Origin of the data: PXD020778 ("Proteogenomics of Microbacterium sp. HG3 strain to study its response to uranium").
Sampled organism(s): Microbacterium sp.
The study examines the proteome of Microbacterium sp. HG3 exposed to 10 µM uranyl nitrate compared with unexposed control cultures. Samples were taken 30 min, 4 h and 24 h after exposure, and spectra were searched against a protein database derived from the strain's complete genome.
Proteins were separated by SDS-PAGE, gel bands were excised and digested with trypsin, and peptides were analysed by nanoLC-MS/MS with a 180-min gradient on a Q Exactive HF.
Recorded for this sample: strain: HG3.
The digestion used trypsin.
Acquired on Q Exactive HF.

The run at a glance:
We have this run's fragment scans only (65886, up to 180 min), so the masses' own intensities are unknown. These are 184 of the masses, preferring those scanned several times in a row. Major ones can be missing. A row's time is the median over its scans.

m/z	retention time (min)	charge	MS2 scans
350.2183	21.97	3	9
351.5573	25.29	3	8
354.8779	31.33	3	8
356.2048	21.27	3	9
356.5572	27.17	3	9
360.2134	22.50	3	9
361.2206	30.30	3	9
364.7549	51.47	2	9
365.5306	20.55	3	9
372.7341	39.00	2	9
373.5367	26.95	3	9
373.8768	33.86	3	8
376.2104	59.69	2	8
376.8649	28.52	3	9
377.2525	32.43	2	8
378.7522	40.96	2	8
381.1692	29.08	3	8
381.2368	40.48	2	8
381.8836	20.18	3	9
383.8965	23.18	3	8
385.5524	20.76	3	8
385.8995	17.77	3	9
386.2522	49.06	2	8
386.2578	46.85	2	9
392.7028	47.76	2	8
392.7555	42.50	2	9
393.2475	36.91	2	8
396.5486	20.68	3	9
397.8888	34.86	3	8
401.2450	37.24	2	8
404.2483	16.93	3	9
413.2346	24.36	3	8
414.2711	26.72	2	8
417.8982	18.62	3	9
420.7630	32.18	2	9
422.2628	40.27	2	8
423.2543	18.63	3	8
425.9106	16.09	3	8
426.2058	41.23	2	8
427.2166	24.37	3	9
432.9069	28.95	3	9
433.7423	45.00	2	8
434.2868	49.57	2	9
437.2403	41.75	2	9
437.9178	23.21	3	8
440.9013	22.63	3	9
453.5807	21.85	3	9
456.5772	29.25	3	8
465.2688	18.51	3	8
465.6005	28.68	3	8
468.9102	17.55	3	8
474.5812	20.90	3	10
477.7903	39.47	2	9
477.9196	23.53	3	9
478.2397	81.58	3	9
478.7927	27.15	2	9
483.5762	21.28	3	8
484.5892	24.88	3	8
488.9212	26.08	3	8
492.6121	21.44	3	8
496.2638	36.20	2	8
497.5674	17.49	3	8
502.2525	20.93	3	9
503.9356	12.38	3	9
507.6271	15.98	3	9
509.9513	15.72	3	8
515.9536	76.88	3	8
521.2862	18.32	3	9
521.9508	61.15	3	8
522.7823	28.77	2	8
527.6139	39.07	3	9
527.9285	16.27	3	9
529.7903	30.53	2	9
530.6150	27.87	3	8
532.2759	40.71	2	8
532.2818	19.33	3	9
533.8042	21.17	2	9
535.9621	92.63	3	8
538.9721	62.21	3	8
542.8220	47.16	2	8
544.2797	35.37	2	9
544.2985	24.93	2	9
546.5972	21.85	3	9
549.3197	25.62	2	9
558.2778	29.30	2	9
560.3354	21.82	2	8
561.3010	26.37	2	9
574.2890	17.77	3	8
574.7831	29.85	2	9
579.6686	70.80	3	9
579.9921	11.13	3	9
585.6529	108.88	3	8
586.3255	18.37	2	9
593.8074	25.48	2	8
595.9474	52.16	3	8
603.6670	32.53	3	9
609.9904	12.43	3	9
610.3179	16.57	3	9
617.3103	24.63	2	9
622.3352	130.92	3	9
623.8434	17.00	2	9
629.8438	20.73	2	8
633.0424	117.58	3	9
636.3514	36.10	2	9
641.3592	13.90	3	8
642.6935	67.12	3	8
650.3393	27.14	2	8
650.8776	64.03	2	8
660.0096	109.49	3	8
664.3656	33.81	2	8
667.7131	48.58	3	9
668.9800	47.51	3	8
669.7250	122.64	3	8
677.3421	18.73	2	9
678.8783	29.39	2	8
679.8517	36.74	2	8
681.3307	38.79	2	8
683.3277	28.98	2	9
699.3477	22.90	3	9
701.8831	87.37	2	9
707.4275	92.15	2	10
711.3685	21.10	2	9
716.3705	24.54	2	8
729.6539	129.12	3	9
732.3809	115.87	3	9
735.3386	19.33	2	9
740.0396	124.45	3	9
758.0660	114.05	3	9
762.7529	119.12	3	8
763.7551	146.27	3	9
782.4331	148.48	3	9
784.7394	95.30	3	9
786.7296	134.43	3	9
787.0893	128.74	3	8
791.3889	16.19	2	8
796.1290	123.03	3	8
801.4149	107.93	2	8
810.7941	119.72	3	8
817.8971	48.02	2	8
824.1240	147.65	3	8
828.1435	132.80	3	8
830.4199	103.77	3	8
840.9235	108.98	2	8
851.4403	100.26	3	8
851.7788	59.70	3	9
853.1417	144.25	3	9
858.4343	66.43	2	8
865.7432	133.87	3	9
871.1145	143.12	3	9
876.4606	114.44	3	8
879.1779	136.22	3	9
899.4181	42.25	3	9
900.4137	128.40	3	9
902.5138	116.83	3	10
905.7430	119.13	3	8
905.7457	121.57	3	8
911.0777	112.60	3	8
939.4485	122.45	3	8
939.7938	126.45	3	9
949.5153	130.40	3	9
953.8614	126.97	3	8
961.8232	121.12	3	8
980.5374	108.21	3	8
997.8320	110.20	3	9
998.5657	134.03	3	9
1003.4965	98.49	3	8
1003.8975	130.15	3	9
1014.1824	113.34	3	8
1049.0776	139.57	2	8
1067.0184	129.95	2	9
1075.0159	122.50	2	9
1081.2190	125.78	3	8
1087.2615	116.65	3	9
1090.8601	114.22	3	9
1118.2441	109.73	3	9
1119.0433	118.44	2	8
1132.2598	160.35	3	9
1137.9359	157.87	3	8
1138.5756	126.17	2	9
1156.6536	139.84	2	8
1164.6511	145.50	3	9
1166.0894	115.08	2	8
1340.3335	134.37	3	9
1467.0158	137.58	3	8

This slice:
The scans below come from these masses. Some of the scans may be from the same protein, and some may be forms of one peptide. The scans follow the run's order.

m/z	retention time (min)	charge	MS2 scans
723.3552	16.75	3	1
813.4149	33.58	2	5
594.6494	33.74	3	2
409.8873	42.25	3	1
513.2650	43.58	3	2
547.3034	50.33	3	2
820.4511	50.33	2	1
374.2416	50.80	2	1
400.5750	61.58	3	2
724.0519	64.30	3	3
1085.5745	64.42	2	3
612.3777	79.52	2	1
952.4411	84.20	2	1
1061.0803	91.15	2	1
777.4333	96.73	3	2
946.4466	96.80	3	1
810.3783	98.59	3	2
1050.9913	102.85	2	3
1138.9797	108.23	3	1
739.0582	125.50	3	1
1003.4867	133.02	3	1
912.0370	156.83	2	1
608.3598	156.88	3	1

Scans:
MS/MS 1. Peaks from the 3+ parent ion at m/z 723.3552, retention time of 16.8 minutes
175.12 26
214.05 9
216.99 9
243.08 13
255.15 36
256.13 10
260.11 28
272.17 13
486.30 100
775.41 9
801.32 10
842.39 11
Explained peaks: y1 at 175.12, y2 at 272.17, y4 at 486.30, b2 at 260.11, b8 at 801.32, y2-NH3 at 255.15
Top hit: VC(+57.02)SQGGPDRPREEVDLTPR, 0.90

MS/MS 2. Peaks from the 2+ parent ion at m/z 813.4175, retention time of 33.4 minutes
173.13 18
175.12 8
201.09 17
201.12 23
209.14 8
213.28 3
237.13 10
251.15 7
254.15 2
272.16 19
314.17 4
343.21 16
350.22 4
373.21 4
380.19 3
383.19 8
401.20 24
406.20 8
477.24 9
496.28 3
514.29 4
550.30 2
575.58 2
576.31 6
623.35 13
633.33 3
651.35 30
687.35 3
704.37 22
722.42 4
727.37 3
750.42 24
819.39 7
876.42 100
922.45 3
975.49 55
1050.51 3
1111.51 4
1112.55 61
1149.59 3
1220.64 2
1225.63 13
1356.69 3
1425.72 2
Explained peaks: y1 at 175.12, y4 at 406.20, y5 at 477.24, y6 at 576.31, y7 at 704.37, y8 at 819.39, y9 at 876.42, y10 at 975.49, y11 at 1112.55, y12 at 1225.63, y14 at 1425.72, b2 at 201.12, b3 at 272.16, b4 at 401.20, b5 at 514.29, b6 at 651.35, b7 at 750.42, b10 at 1050.51, b11 at 1149.59, b12 at 1220.64, y7-NH3 at 687.35, b3-H2O at 254.15, b4-H2O at 383.19, b5-H2O at 496.28, b6-H2O at 633.33, a2 at 173.13, a4 at 373.21, a6 at 623.35, a7 at 722.42, int AE at 201.09, int HV-CO at 209.14, int HV at 237.13, int LH at 251.15, int LAE at 314.17, int LHV at 350.22, int ELH at 380.19
Top hit: SLAELHVGDQVASGSR, 0.99

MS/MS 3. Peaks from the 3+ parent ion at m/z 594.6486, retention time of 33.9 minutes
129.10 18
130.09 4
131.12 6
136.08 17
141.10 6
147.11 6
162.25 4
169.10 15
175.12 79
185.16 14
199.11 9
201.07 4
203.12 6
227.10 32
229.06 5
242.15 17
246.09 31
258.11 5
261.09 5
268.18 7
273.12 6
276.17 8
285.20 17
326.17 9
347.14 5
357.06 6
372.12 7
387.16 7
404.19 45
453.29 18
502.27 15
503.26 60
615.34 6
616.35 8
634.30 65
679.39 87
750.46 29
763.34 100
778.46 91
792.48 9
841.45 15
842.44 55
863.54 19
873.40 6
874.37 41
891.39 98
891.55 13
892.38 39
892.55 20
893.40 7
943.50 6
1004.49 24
Explained peaks: y1 at 175.12, y3 at 404.19, y4 at 503.26, y5 at 634.30, y6 at 763.34, y8 at 1004.49, b2 at 285.20, b4 at 453.29, b6 at 679.39, b7 at 778.46, b8 at 891.55, y2-NH3 at 273.12, y3-NH3 at 387.16, y7-NH3 at 874.37, b2-NH3 at 268.18, a7 at 750.46, a8 at 863.54, int PA-CO at 141.10, int PA at 169.10, int PE-CO at 199.11, int PE at 227.10, int IQ at 242.15, int QE at 258.11, int EM at 261.09, int PEV at 326.17
Top hit: KRPAPEVIQEMVNDR, 0.99

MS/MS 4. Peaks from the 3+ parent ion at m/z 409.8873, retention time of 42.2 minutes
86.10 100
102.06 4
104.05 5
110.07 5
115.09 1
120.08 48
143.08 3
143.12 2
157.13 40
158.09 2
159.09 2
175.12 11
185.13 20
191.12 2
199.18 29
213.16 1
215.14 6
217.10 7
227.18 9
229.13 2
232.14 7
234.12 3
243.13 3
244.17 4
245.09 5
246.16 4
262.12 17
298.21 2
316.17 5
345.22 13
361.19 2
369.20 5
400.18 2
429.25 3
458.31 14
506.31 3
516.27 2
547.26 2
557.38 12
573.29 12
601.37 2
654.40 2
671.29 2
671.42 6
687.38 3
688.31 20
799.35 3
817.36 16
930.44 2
Explained peaks: y1 at 175.12, y2 at 232.14, y3 at 369.20, y4 at 516.27, y5 at 573.29, y6 at 688.31, y7 at 817.36, y8 at 930.44, b2 at 227.18, b3 at 298.21, y1-NH3 at 158.09, y6-NH3 at 671.29, y7-H2O at 799.35, y7-H2O 2+ at 400.18, a2 at 199.18, int LA-CO at 157.13, int LA at 185.13, int LE-CO at 215.14, int LE at 243.13, imm L/I at 86.10, imm E at 102.06, imm H at 110.07, imm F at 120.08
Top hit: ILALEN(+0.98)GFHGR, 0.99

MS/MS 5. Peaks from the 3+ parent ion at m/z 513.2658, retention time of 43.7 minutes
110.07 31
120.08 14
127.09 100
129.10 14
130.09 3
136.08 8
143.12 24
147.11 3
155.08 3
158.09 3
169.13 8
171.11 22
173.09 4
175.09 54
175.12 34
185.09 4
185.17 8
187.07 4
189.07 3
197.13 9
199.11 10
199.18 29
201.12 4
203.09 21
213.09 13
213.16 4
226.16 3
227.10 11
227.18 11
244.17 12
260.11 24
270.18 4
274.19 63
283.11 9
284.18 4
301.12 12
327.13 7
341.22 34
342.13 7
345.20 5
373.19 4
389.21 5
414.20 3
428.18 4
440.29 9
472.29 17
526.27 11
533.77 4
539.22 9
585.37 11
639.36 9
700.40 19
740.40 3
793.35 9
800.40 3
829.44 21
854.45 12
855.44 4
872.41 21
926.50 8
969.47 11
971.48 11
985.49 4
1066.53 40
Explained peaks: y1 at 175.12, y2 at 274.19, y3 at 389.21, y4 at 526.27, y5 at 639.36, y6 at 740.40, y7 at 854.45, y8 at 969.47, y9 at 1066.53, y9 2+ at 533.77, b2 at 203.09, b3 at 260.11, b4 at 373.19, y1-NH3 at 158.09, a2 at 175.09, a4 at 345.20, int GLV at 270.18, int PDN at 327.13, int PDNT at 428.18, imm H at 110.07
Top hit: AMGLVPDNTLHDVR, 0.99
Protein: L-fucose isomerase (fucI, A0A4Y4B6E2, Microbacterium maritypicum)

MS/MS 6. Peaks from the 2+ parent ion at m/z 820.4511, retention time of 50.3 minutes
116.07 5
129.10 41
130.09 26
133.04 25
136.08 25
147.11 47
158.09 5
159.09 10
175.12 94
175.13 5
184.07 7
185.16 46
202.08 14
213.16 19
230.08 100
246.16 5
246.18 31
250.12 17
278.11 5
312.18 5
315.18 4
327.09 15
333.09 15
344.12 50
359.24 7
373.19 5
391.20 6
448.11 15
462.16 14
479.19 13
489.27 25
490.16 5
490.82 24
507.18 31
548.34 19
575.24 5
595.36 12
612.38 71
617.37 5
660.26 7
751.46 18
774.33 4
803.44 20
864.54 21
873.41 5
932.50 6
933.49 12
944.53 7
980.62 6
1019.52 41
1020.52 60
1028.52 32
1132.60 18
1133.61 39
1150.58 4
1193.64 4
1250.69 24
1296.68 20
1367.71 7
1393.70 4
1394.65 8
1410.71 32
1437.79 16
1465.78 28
Explained peaks: y1 at 175.12, y2 at 246.16, y3 at 359.24, y6 at 612.38, y9 at 980.62, y9 2+ at 490.82, y10 2+ at 548.34, b2 at 213.16, b3 at 373.19, b6 at 660.26, b9 at 1028.52, b14 at 1465.78, y1-NH3 at 158.09, y6-NH3 at 595.36, y7-NH3 at 751.46, y8-NH3 at 864.54, y12-NH3 at 1250.69, y13-NH3 at 1410.71, a2 at 185.16, a14 at 1437.79, int C(+57.02)GD at 333.09, int C(+57.02)GDD at 448.11, imm C(cam) at 133.04
Top hit: LVC(+57.02)GDDVLRPGVLAR, 0.99
Apparently also in the isolation window: NDNYLSEWKNEVK/2 at m/z 819.89, with y1 at 147.11, b2 at 230.08, y2 at 246.18, b3 at 344.12, y4 at 489.27, b4 at 507.18, y5 at 617.37, y6 at 803.44, y8 at 1019.52, y9 at 1132.60

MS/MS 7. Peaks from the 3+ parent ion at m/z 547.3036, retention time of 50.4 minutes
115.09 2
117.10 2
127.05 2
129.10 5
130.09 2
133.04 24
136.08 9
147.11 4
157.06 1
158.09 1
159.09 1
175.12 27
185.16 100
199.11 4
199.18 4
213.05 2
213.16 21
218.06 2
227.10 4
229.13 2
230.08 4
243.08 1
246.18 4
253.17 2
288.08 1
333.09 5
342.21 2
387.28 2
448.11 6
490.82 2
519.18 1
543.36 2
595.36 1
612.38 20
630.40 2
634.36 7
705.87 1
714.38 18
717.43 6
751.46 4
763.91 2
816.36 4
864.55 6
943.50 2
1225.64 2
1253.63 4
The same neutral mass as scan 6, in a different charge state and at about the same time. Shared peaks include that scan's b2, y1, y6 and y9 2+.
Explained peaks: y1 at 175.12, y6 at 612.38, y9 2+ at 490.82, y12 2+ at 634.36, y13 2+ at 714.38, y14 2+ at 763.91, b2 at 213.16, y1-NH3 at 158.09, y2-NH3 at 229.13, y6-NH3 at 595.36, y7-NH3 at 751.46, y8-NH3 at 864.55, a2 at 185.16, int C(+57.02)G at 218.06, int GDD at 288.08, int C(+57.02)GD at 333.09, int C(+57.02)GDD at 448.11, imm C(cam) at 133.04
Top hit: LVC(+57.02)GDDVLRPGVLAR, 0.90

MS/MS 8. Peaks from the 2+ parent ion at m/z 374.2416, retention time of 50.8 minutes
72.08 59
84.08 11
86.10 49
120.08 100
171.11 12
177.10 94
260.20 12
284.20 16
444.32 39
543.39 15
Explained peaks: y2 at 260.20, y4 at 444.32, y5 at 543.39, a2 at 177.10, int VA at 171.11, int VAL at 284.20, imm V at 72.08, imm K-NH3 at 84.08, imm L/I at 86.10, imm F at 120.08
Top hit: GFVALIK, 0.98
Protein: Cation:dicarboxylase symporter family transporter (PWF71_09665, A0AAJ5SL49, Microbacterium maritypicum)

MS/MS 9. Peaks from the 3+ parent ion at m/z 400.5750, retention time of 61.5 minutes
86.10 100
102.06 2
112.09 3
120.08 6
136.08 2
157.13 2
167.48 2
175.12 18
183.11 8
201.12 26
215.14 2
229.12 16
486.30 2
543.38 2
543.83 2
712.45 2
Explained peaks: y1 at 175.12, y4 at 543.38, y8 2+ at 486.30, b2 at 229.12, y6-NH3 at 712.45, a2 at 201.12, imm L/I at 86.10, imm E at 102.06, imm R-NH3 at 112.09
Top hit: IDLESVLVRR, 0.90

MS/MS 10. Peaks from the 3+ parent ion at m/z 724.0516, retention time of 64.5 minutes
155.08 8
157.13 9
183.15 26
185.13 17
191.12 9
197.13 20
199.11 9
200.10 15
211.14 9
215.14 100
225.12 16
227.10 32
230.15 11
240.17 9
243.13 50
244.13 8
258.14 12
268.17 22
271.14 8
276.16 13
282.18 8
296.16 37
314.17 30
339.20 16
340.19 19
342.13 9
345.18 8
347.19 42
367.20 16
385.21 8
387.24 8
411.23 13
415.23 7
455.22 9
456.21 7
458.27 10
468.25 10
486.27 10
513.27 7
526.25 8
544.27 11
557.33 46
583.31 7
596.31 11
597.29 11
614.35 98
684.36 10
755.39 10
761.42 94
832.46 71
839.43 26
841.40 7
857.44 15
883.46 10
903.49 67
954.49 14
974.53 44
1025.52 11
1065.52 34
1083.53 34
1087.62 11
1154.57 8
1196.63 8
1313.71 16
Explained peaks: y2 at 276.16, y3 at 347.19, y5 at 557.33, y6 at 614.35, y7 at 761.42, y8 at 832.46, y9 at 903.49, y10 at 974.53, y11 at 1087.62, y13 at 1313.71, b2 at 243.13, b3 at 314.17, b4 at 385.21, b5 at 513.27, b8 at 857.44, b9 at 954.49, b10 at 1083.53, y2-H2O at 258.14, b2-H2O at 225.12, b3-H2O at 296.16, b4-H2O at 367.20, b6-H2O at 596.31, b6-NH3 at 597.29, b8-H2O at 839.43, b10-H2O at 1065.52, a2 at 215.14, int GP at 155.08, int LA-CO at 157.13, int PI-CO at 183.15, int LA at 185.13, int PE-CO at 199.11, int AQ at 200.10, int PI at 211.14, int PE at 227.10, int TK at 230.15, int KD at 244.13, int GPI at 268.17, int AAQ at 271.14, int PIA at 282.18, int GPIA at 339.20, int PEL at 340.19, int DPE at 342.13, int TKD at 345.18, int PELA at 411.23, int FGPI at 415.23, int DPEL at 455.22
Top hit: ELAAQTKDPELAAAFGPIAEK, 0.99

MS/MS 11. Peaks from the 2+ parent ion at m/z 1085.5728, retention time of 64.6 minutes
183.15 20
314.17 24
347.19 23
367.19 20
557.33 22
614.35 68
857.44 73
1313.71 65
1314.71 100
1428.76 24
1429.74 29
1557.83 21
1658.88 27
The same neutral mass as scan 10, at another charge and at about the same time. The peaks in common include scan 10's b3, b8, y3, y5, y6 and y13.
Explained peaks: y3 at 347.19, y5 at 557.33, y6 at 614.35, y13 at 1313.71, y14 at 1428.76, b3 at 314.17, b8 at 857.44, b4-H2O at 367.19, y13 isotope at 1314.71
Top hit: ELAAQTKDPELAAAFGPIAEK, 0.90

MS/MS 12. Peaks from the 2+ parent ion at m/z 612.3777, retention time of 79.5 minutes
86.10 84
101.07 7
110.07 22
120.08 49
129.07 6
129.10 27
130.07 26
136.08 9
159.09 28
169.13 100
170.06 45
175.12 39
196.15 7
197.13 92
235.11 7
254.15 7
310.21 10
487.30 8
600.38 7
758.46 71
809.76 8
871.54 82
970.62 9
Explained peaks: y1 at 175.12, y4 at 487.30, y5 at 600.38, y7 at 758.46, y8 at 871.54, y9 at 970.62, b3 at 254.15, a2 at 129.10, int VP-CO at 169.13, int VP at 197.13, imm L/I at 86.10, imm Q at 101.07
Top hit: GVPVLGTLAQLR, 0.99

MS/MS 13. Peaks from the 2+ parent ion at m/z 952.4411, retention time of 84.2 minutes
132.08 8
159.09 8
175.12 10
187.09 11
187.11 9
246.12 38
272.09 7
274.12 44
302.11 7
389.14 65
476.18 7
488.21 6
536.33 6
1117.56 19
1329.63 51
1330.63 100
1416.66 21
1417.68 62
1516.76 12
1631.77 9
Explained peaks: y1 at 175.12, y9 at 1117.56, y11 at 1329.63, y12 at 1416.66, b2 at 274.12, b3 at 389.14, b4 at 488.21, a2 at 246.12, int VS at 187.11, imm W at 159.09
Top hit: SWDVSPDSTEYTFTLR, 0.90

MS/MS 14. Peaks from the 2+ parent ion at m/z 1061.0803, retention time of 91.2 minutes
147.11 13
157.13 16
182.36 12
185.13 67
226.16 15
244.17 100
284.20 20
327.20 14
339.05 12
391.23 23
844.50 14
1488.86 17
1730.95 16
Explained peaks: y1 at 147.11, y2 at 244.17, y3 at 391.23, b2 at 185.13, b3 at 284.20, y2-H2O at 226.16, a2 at 157.13, int PTK at 327.20
Top hit: AIVFDSPTKLTLESLDFPK, 0.90

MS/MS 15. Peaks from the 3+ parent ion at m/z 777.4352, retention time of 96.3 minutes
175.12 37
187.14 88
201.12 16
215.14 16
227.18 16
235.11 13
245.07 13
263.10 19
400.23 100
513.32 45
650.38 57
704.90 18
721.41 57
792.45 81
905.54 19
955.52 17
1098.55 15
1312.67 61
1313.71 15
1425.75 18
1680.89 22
Explained peaks: y1 at 175.12, y4 at 400.23, y5 at 513.32, y6 at 650.38, y7 at 721.41, y8 at 792.45, y9 at 905.54, b2 at 215.14, b8 at 955.52, b11 at 1312.67, b12 at 1425.75, a2 at 187.14, int LL at 227.18
Top hit: TLDENRLLLEDLLAAHLPGAR, 0.99

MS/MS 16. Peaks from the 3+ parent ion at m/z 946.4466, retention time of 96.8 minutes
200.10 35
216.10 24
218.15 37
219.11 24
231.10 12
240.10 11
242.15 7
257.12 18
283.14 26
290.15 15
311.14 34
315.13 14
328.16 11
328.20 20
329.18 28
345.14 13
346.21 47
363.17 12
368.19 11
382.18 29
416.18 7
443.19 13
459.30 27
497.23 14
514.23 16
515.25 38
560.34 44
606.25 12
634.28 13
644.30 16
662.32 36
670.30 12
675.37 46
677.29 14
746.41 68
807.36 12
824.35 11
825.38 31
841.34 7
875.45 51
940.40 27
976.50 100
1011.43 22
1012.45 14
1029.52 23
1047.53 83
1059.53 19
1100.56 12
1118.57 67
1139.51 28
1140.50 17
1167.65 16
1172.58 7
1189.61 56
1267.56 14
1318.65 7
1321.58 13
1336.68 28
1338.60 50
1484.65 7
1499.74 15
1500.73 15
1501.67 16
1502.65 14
Explained peaks: y2 at 218.15, y3 at 346.21, y4 at 459.30, y5 at 560.34, y6 at 675.37, y7 at 746.41, y8 at 875.45, y9 at 976.50, y10 at 1047.53, y11 at 1118.57, y12 at 1189.61, y13 at 1336.68, y14 at 1499.74, b5 at 515.25, b6 at 662.32, b7 at 825.38, b8 at 940.40, b10 at 1139.51, b11 at 1267.56, b12 at 1338.60, b13 at 1501.67, y3-H2O at 328.20, y3-NH3 at 329.18, y10-H2O at 1029.52, y11-H2O at 1100.56, y12-NH3 at 1172.58, b4-H2O at 368.19, b5-H2O at 497.23, b6-H2O at 644.30, b12-NH3 at 1321.58, int AQ at 200.10, int SQ at 216.10, int FA at 219.11, int TE at 231.10, int LQ at 242.15, int QQ at 257.12, int FY-CO at 283.14, int FAA at 290.15, int FY at 311.14, int DAQ at 315.13, int AQQ at 328.16, int SQE at 345.14, int QAY at 363.17, int AYF at 382.18, int ASQE at 416.18, int DAQQ at 443.19, y14 isotope at 1500.73
Top hit: VASQEFYDAQQAYFAAATEADTLQAK, 0.99

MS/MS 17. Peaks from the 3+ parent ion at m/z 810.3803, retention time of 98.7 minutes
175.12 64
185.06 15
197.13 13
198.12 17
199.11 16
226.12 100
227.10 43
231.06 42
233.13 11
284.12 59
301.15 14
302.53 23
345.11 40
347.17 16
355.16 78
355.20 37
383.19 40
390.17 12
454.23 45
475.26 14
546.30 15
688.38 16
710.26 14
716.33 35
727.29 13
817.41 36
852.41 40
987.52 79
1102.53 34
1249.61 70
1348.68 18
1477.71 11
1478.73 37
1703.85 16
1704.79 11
Explained peaks: y1 at 175.12, y3 at 347.17, y4 at 475.26, y5 at 546.30, y7 at 688.38, y8 at 817.41, y10 at 987.52, y11 at 1102.53, y12 at 1249.61, y13 at 1348.68, y14 at 1477.71, b2 at 231.06, b3 at 345.11, b7 at 727.29, b7-NH3 at 710.26, int VP at 197.13, int PQ-CO at 198.12, int PE-CO at 199.11, int PQ at 226.12, int PE at 227.10, int PEG at 284.12, int KGD at 301.15, int PEGV at 383.19, int VPQE at 454.23, int PQEVFD at 716.33
Top hit: DDNPEGVPQEVFDGIEAAAKGDR, 0.99
Protein: Alpha/beta hydrolase (F6W70_11265, A0AAD3ZXG1, Microbacterium maritypicum)

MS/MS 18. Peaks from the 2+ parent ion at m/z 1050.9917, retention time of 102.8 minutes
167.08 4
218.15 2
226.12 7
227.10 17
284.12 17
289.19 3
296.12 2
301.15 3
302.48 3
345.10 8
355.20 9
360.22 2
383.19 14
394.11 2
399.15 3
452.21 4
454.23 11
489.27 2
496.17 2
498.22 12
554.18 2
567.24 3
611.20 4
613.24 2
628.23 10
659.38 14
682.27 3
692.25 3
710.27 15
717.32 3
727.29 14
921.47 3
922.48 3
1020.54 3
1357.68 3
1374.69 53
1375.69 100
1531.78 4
Relative to scan 17, this peptide measures about 328.15 Da lighter. Shared peaks include scan 17's b3 and b7. Shifted by that mass: scan 17's y5 to 218.15 (y2 here), y7 to 360.22 (y4 here), y8 to 489.27 (y5 here), y10 to 659.38 (y7 here), y12 to 921.47 (y9 here).
Explained peaks: y2 at 218.15, y3 at 289.19, y4 at 360.22, y5 at 489.27, y7 at 659.38, y9 at 921.47, y10 at 1020.54, y13 at 1374.69, b3 at 345.10, b6 at 628.23, b7 at 727.29, y13-NH3 at 1357.68, b5-NH3 at 554.18, b6-NH3 at 611.20, b7-NH3 at 710.27, int PEG at 284.12, int PEGV at 383.19, int VPQE at 454.23, y9 isotope at 922.48
Top hit: DDNPEGVPQEVFDGIEAAAK, 0.99
Protein: Alpha/beta hydrolase (F6W70_11265, A0AAD3ZXG1, Microbacterium maritypicum)

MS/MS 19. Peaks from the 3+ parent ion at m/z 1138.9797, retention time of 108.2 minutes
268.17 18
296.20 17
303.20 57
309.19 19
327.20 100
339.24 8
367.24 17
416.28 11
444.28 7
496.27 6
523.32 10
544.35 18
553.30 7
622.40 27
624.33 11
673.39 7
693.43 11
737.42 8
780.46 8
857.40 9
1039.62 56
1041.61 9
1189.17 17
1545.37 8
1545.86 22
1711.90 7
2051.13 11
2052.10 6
Explained peaks: y3 at 303.20, y4 at 416.28, y6 at 544.35, y7 at 673.39, y11 at 1039.62, b3 at 327.20, b5 at 523.32, b6 at 622.40, b7 at 693.43, b8 at 780.46, b3-H2O at 309.19, int PLG at 268.17, int PVV at 296.20, int PVVA at 367.24, int PLGVE at 496.27, int PLGVEG at 553.30
Top hit: TPKPVVASGGISSLDDIAALRDLVPLGVEGAIVGK, 0.90

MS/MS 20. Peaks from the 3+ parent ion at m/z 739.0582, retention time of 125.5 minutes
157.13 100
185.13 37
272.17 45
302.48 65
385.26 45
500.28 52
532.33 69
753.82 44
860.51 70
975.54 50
Explained peaks: y2 at 272.17, y3 at 385.26, y4 at 532.33, y8 at 860.51, y9 at 975.54, b2 at 185.13, b5 at 500.28, a2 at 157.13
Top hit: AIDSLIADGLAEADGSALFLPR, 0.75; AIDSLIADGLAEADGASLFLPR, 0.10
More than one peptide fits the precursor and some of the fragments.

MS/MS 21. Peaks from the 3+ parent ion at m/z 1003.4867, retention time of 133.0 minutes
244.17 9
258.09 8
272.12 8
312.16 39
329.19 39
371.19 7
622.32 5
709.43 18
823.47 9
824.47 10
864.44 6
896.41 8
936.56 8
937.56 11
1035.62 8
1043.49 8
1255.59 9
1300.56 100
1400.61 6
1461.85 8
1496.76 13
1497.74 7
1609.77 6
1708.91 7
Explained peaks: y8 at 896.41, y9 at 1043.49, y11 at 1300.56, b3 at 272.12, b4 at 371.19, b12 at 1255.59, b15 at 1496.76, b17 at 1708.91, y3-H2O at 329.19, int PC(+57.02) at 258.09
Top hit: AEAVTDFIHAAELAGLVPC(+57.02)FFSADEATR, 0.90
Protein: DUF2156 domain-containing protein (PWF71_13900, A0AAJ5V922, Microbacterium maritypicum)

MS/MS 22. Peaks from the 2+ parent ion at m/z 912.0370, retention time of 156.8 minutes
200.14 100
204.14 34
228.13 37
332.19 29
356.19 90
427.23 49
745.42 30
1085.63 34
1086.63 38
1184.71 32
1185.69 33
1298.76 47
Explained peaks: y2 at 204.14, y3 at 332.19, y10 at 1085.63, y11 at 1184.71, b2 at 228.13, b3 at 356.19, b4 at 427.23, a2 at 200.14, y10 isotope at 1086.63
Top hit: NLQAVLVDLLDLAIQGK, 0.90
Protein: DNA starvation/stationary phase protection protein (NMQ05_11965, A0ACD4B2L5, Microbacterium maritypicum)

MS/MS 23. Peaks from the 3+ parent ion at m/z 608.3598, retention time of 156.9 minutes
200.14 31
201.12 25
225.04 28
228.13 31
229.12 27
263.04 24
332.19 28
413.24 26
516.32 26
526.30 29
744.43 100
Explained peaks: y3 at 332.19, y5 at 516.32, y7 at 744.43, b2 at 228.13, b5 at 526.30, a2 at 200.14, int DL-CO at 201.12, int DL at 229.12
Top hit: NLQAVLVDLLDLAIQGK, 0.90
Protein: DNA starvation/stationary phase protection protein (NMQ05_11965, A0ACD4B2L5, Microbacterium maritypicum)

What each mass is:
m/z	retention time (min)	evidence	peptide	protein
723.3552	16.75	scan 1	VC(+57.02)SQGGPDRPREEVDLTPR	-
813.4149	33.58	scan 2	SLAELHVGDQVASGSR	-
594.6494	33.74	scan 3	KRPAPEVIQEMVNDR	-
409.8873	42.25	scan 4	ILALEN(+0.98)GFHGR	-
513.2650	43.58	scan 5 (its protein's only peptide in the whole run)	AMGLVPDNTLHDVR	fucI (rests on one peptide)
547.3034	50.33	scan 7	LVC(+57.02)GDDVLRPGVLAR	-
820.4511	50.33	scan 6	LVC(+57.02)GDDVLRPGVLAR	-
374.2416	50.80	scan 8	GFVALIK	Cation:dicarboxylase symporter family transporter (A0AAJ5SL49)
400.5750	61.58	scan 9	IDLESVLVRR	-
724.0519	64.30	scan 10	ELAAQTKDPELAAAFGPIAEK	-
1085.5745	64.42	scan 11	ELAAQTKDPELAAAFGPIAEK	-
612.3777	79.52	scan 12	GVPVLGTLAQLR	-
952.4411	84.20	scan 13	SWDVSPDSTEYTFTLR	-
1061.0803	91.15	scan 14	AIVFDSPTKLTLESLDFPK	-
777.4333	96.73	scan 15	TLDENRLLLEDLLAAHLPGAR	-
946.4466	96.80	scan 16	VASQEFYDAQQAYFAAATEADTLQAK	-
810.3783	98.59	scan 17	DDNPEGVPQEVFDGIEAAAKGDR	Alpha/beta hydrolase (A0AAD3ZXG1)
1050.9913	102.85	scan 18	DDNPEGVPQEVFDGIEAAAK	Alpha/beta hydrolase (A0AAD3ZXG1)
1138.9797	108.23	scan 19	TPKPVVASGGISSLDDIAALRDLVPLGVEGAIVGK	-
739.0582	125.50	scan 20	AIDSLIADGLAEADGSALFLPR (uncertain)	-
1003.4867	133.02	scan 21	AEAVTDFIHAAELAGLVPC(+57.02)FFSADEATR	DUF2156 domain-containing protein (A0AAJ5V922)
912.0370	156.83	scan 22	NLQAVLVDLLDLAIQGK	DNA starvation/stationary phase protection protein (A0ACD4B2L5)
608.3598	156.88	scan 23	NLQAVLVDLLDLAIQGK	DNA starvation/stationary phase protection protein (A0ACD4B2L5)

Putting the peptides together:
- Scans 17 and 18: 2 peptides of Alpha/beta hydrolase (F6W70_11265, A0AAD3ZXG1, Microbacterium maritypicum). These scans cover residues 134-156 of its 280 residues.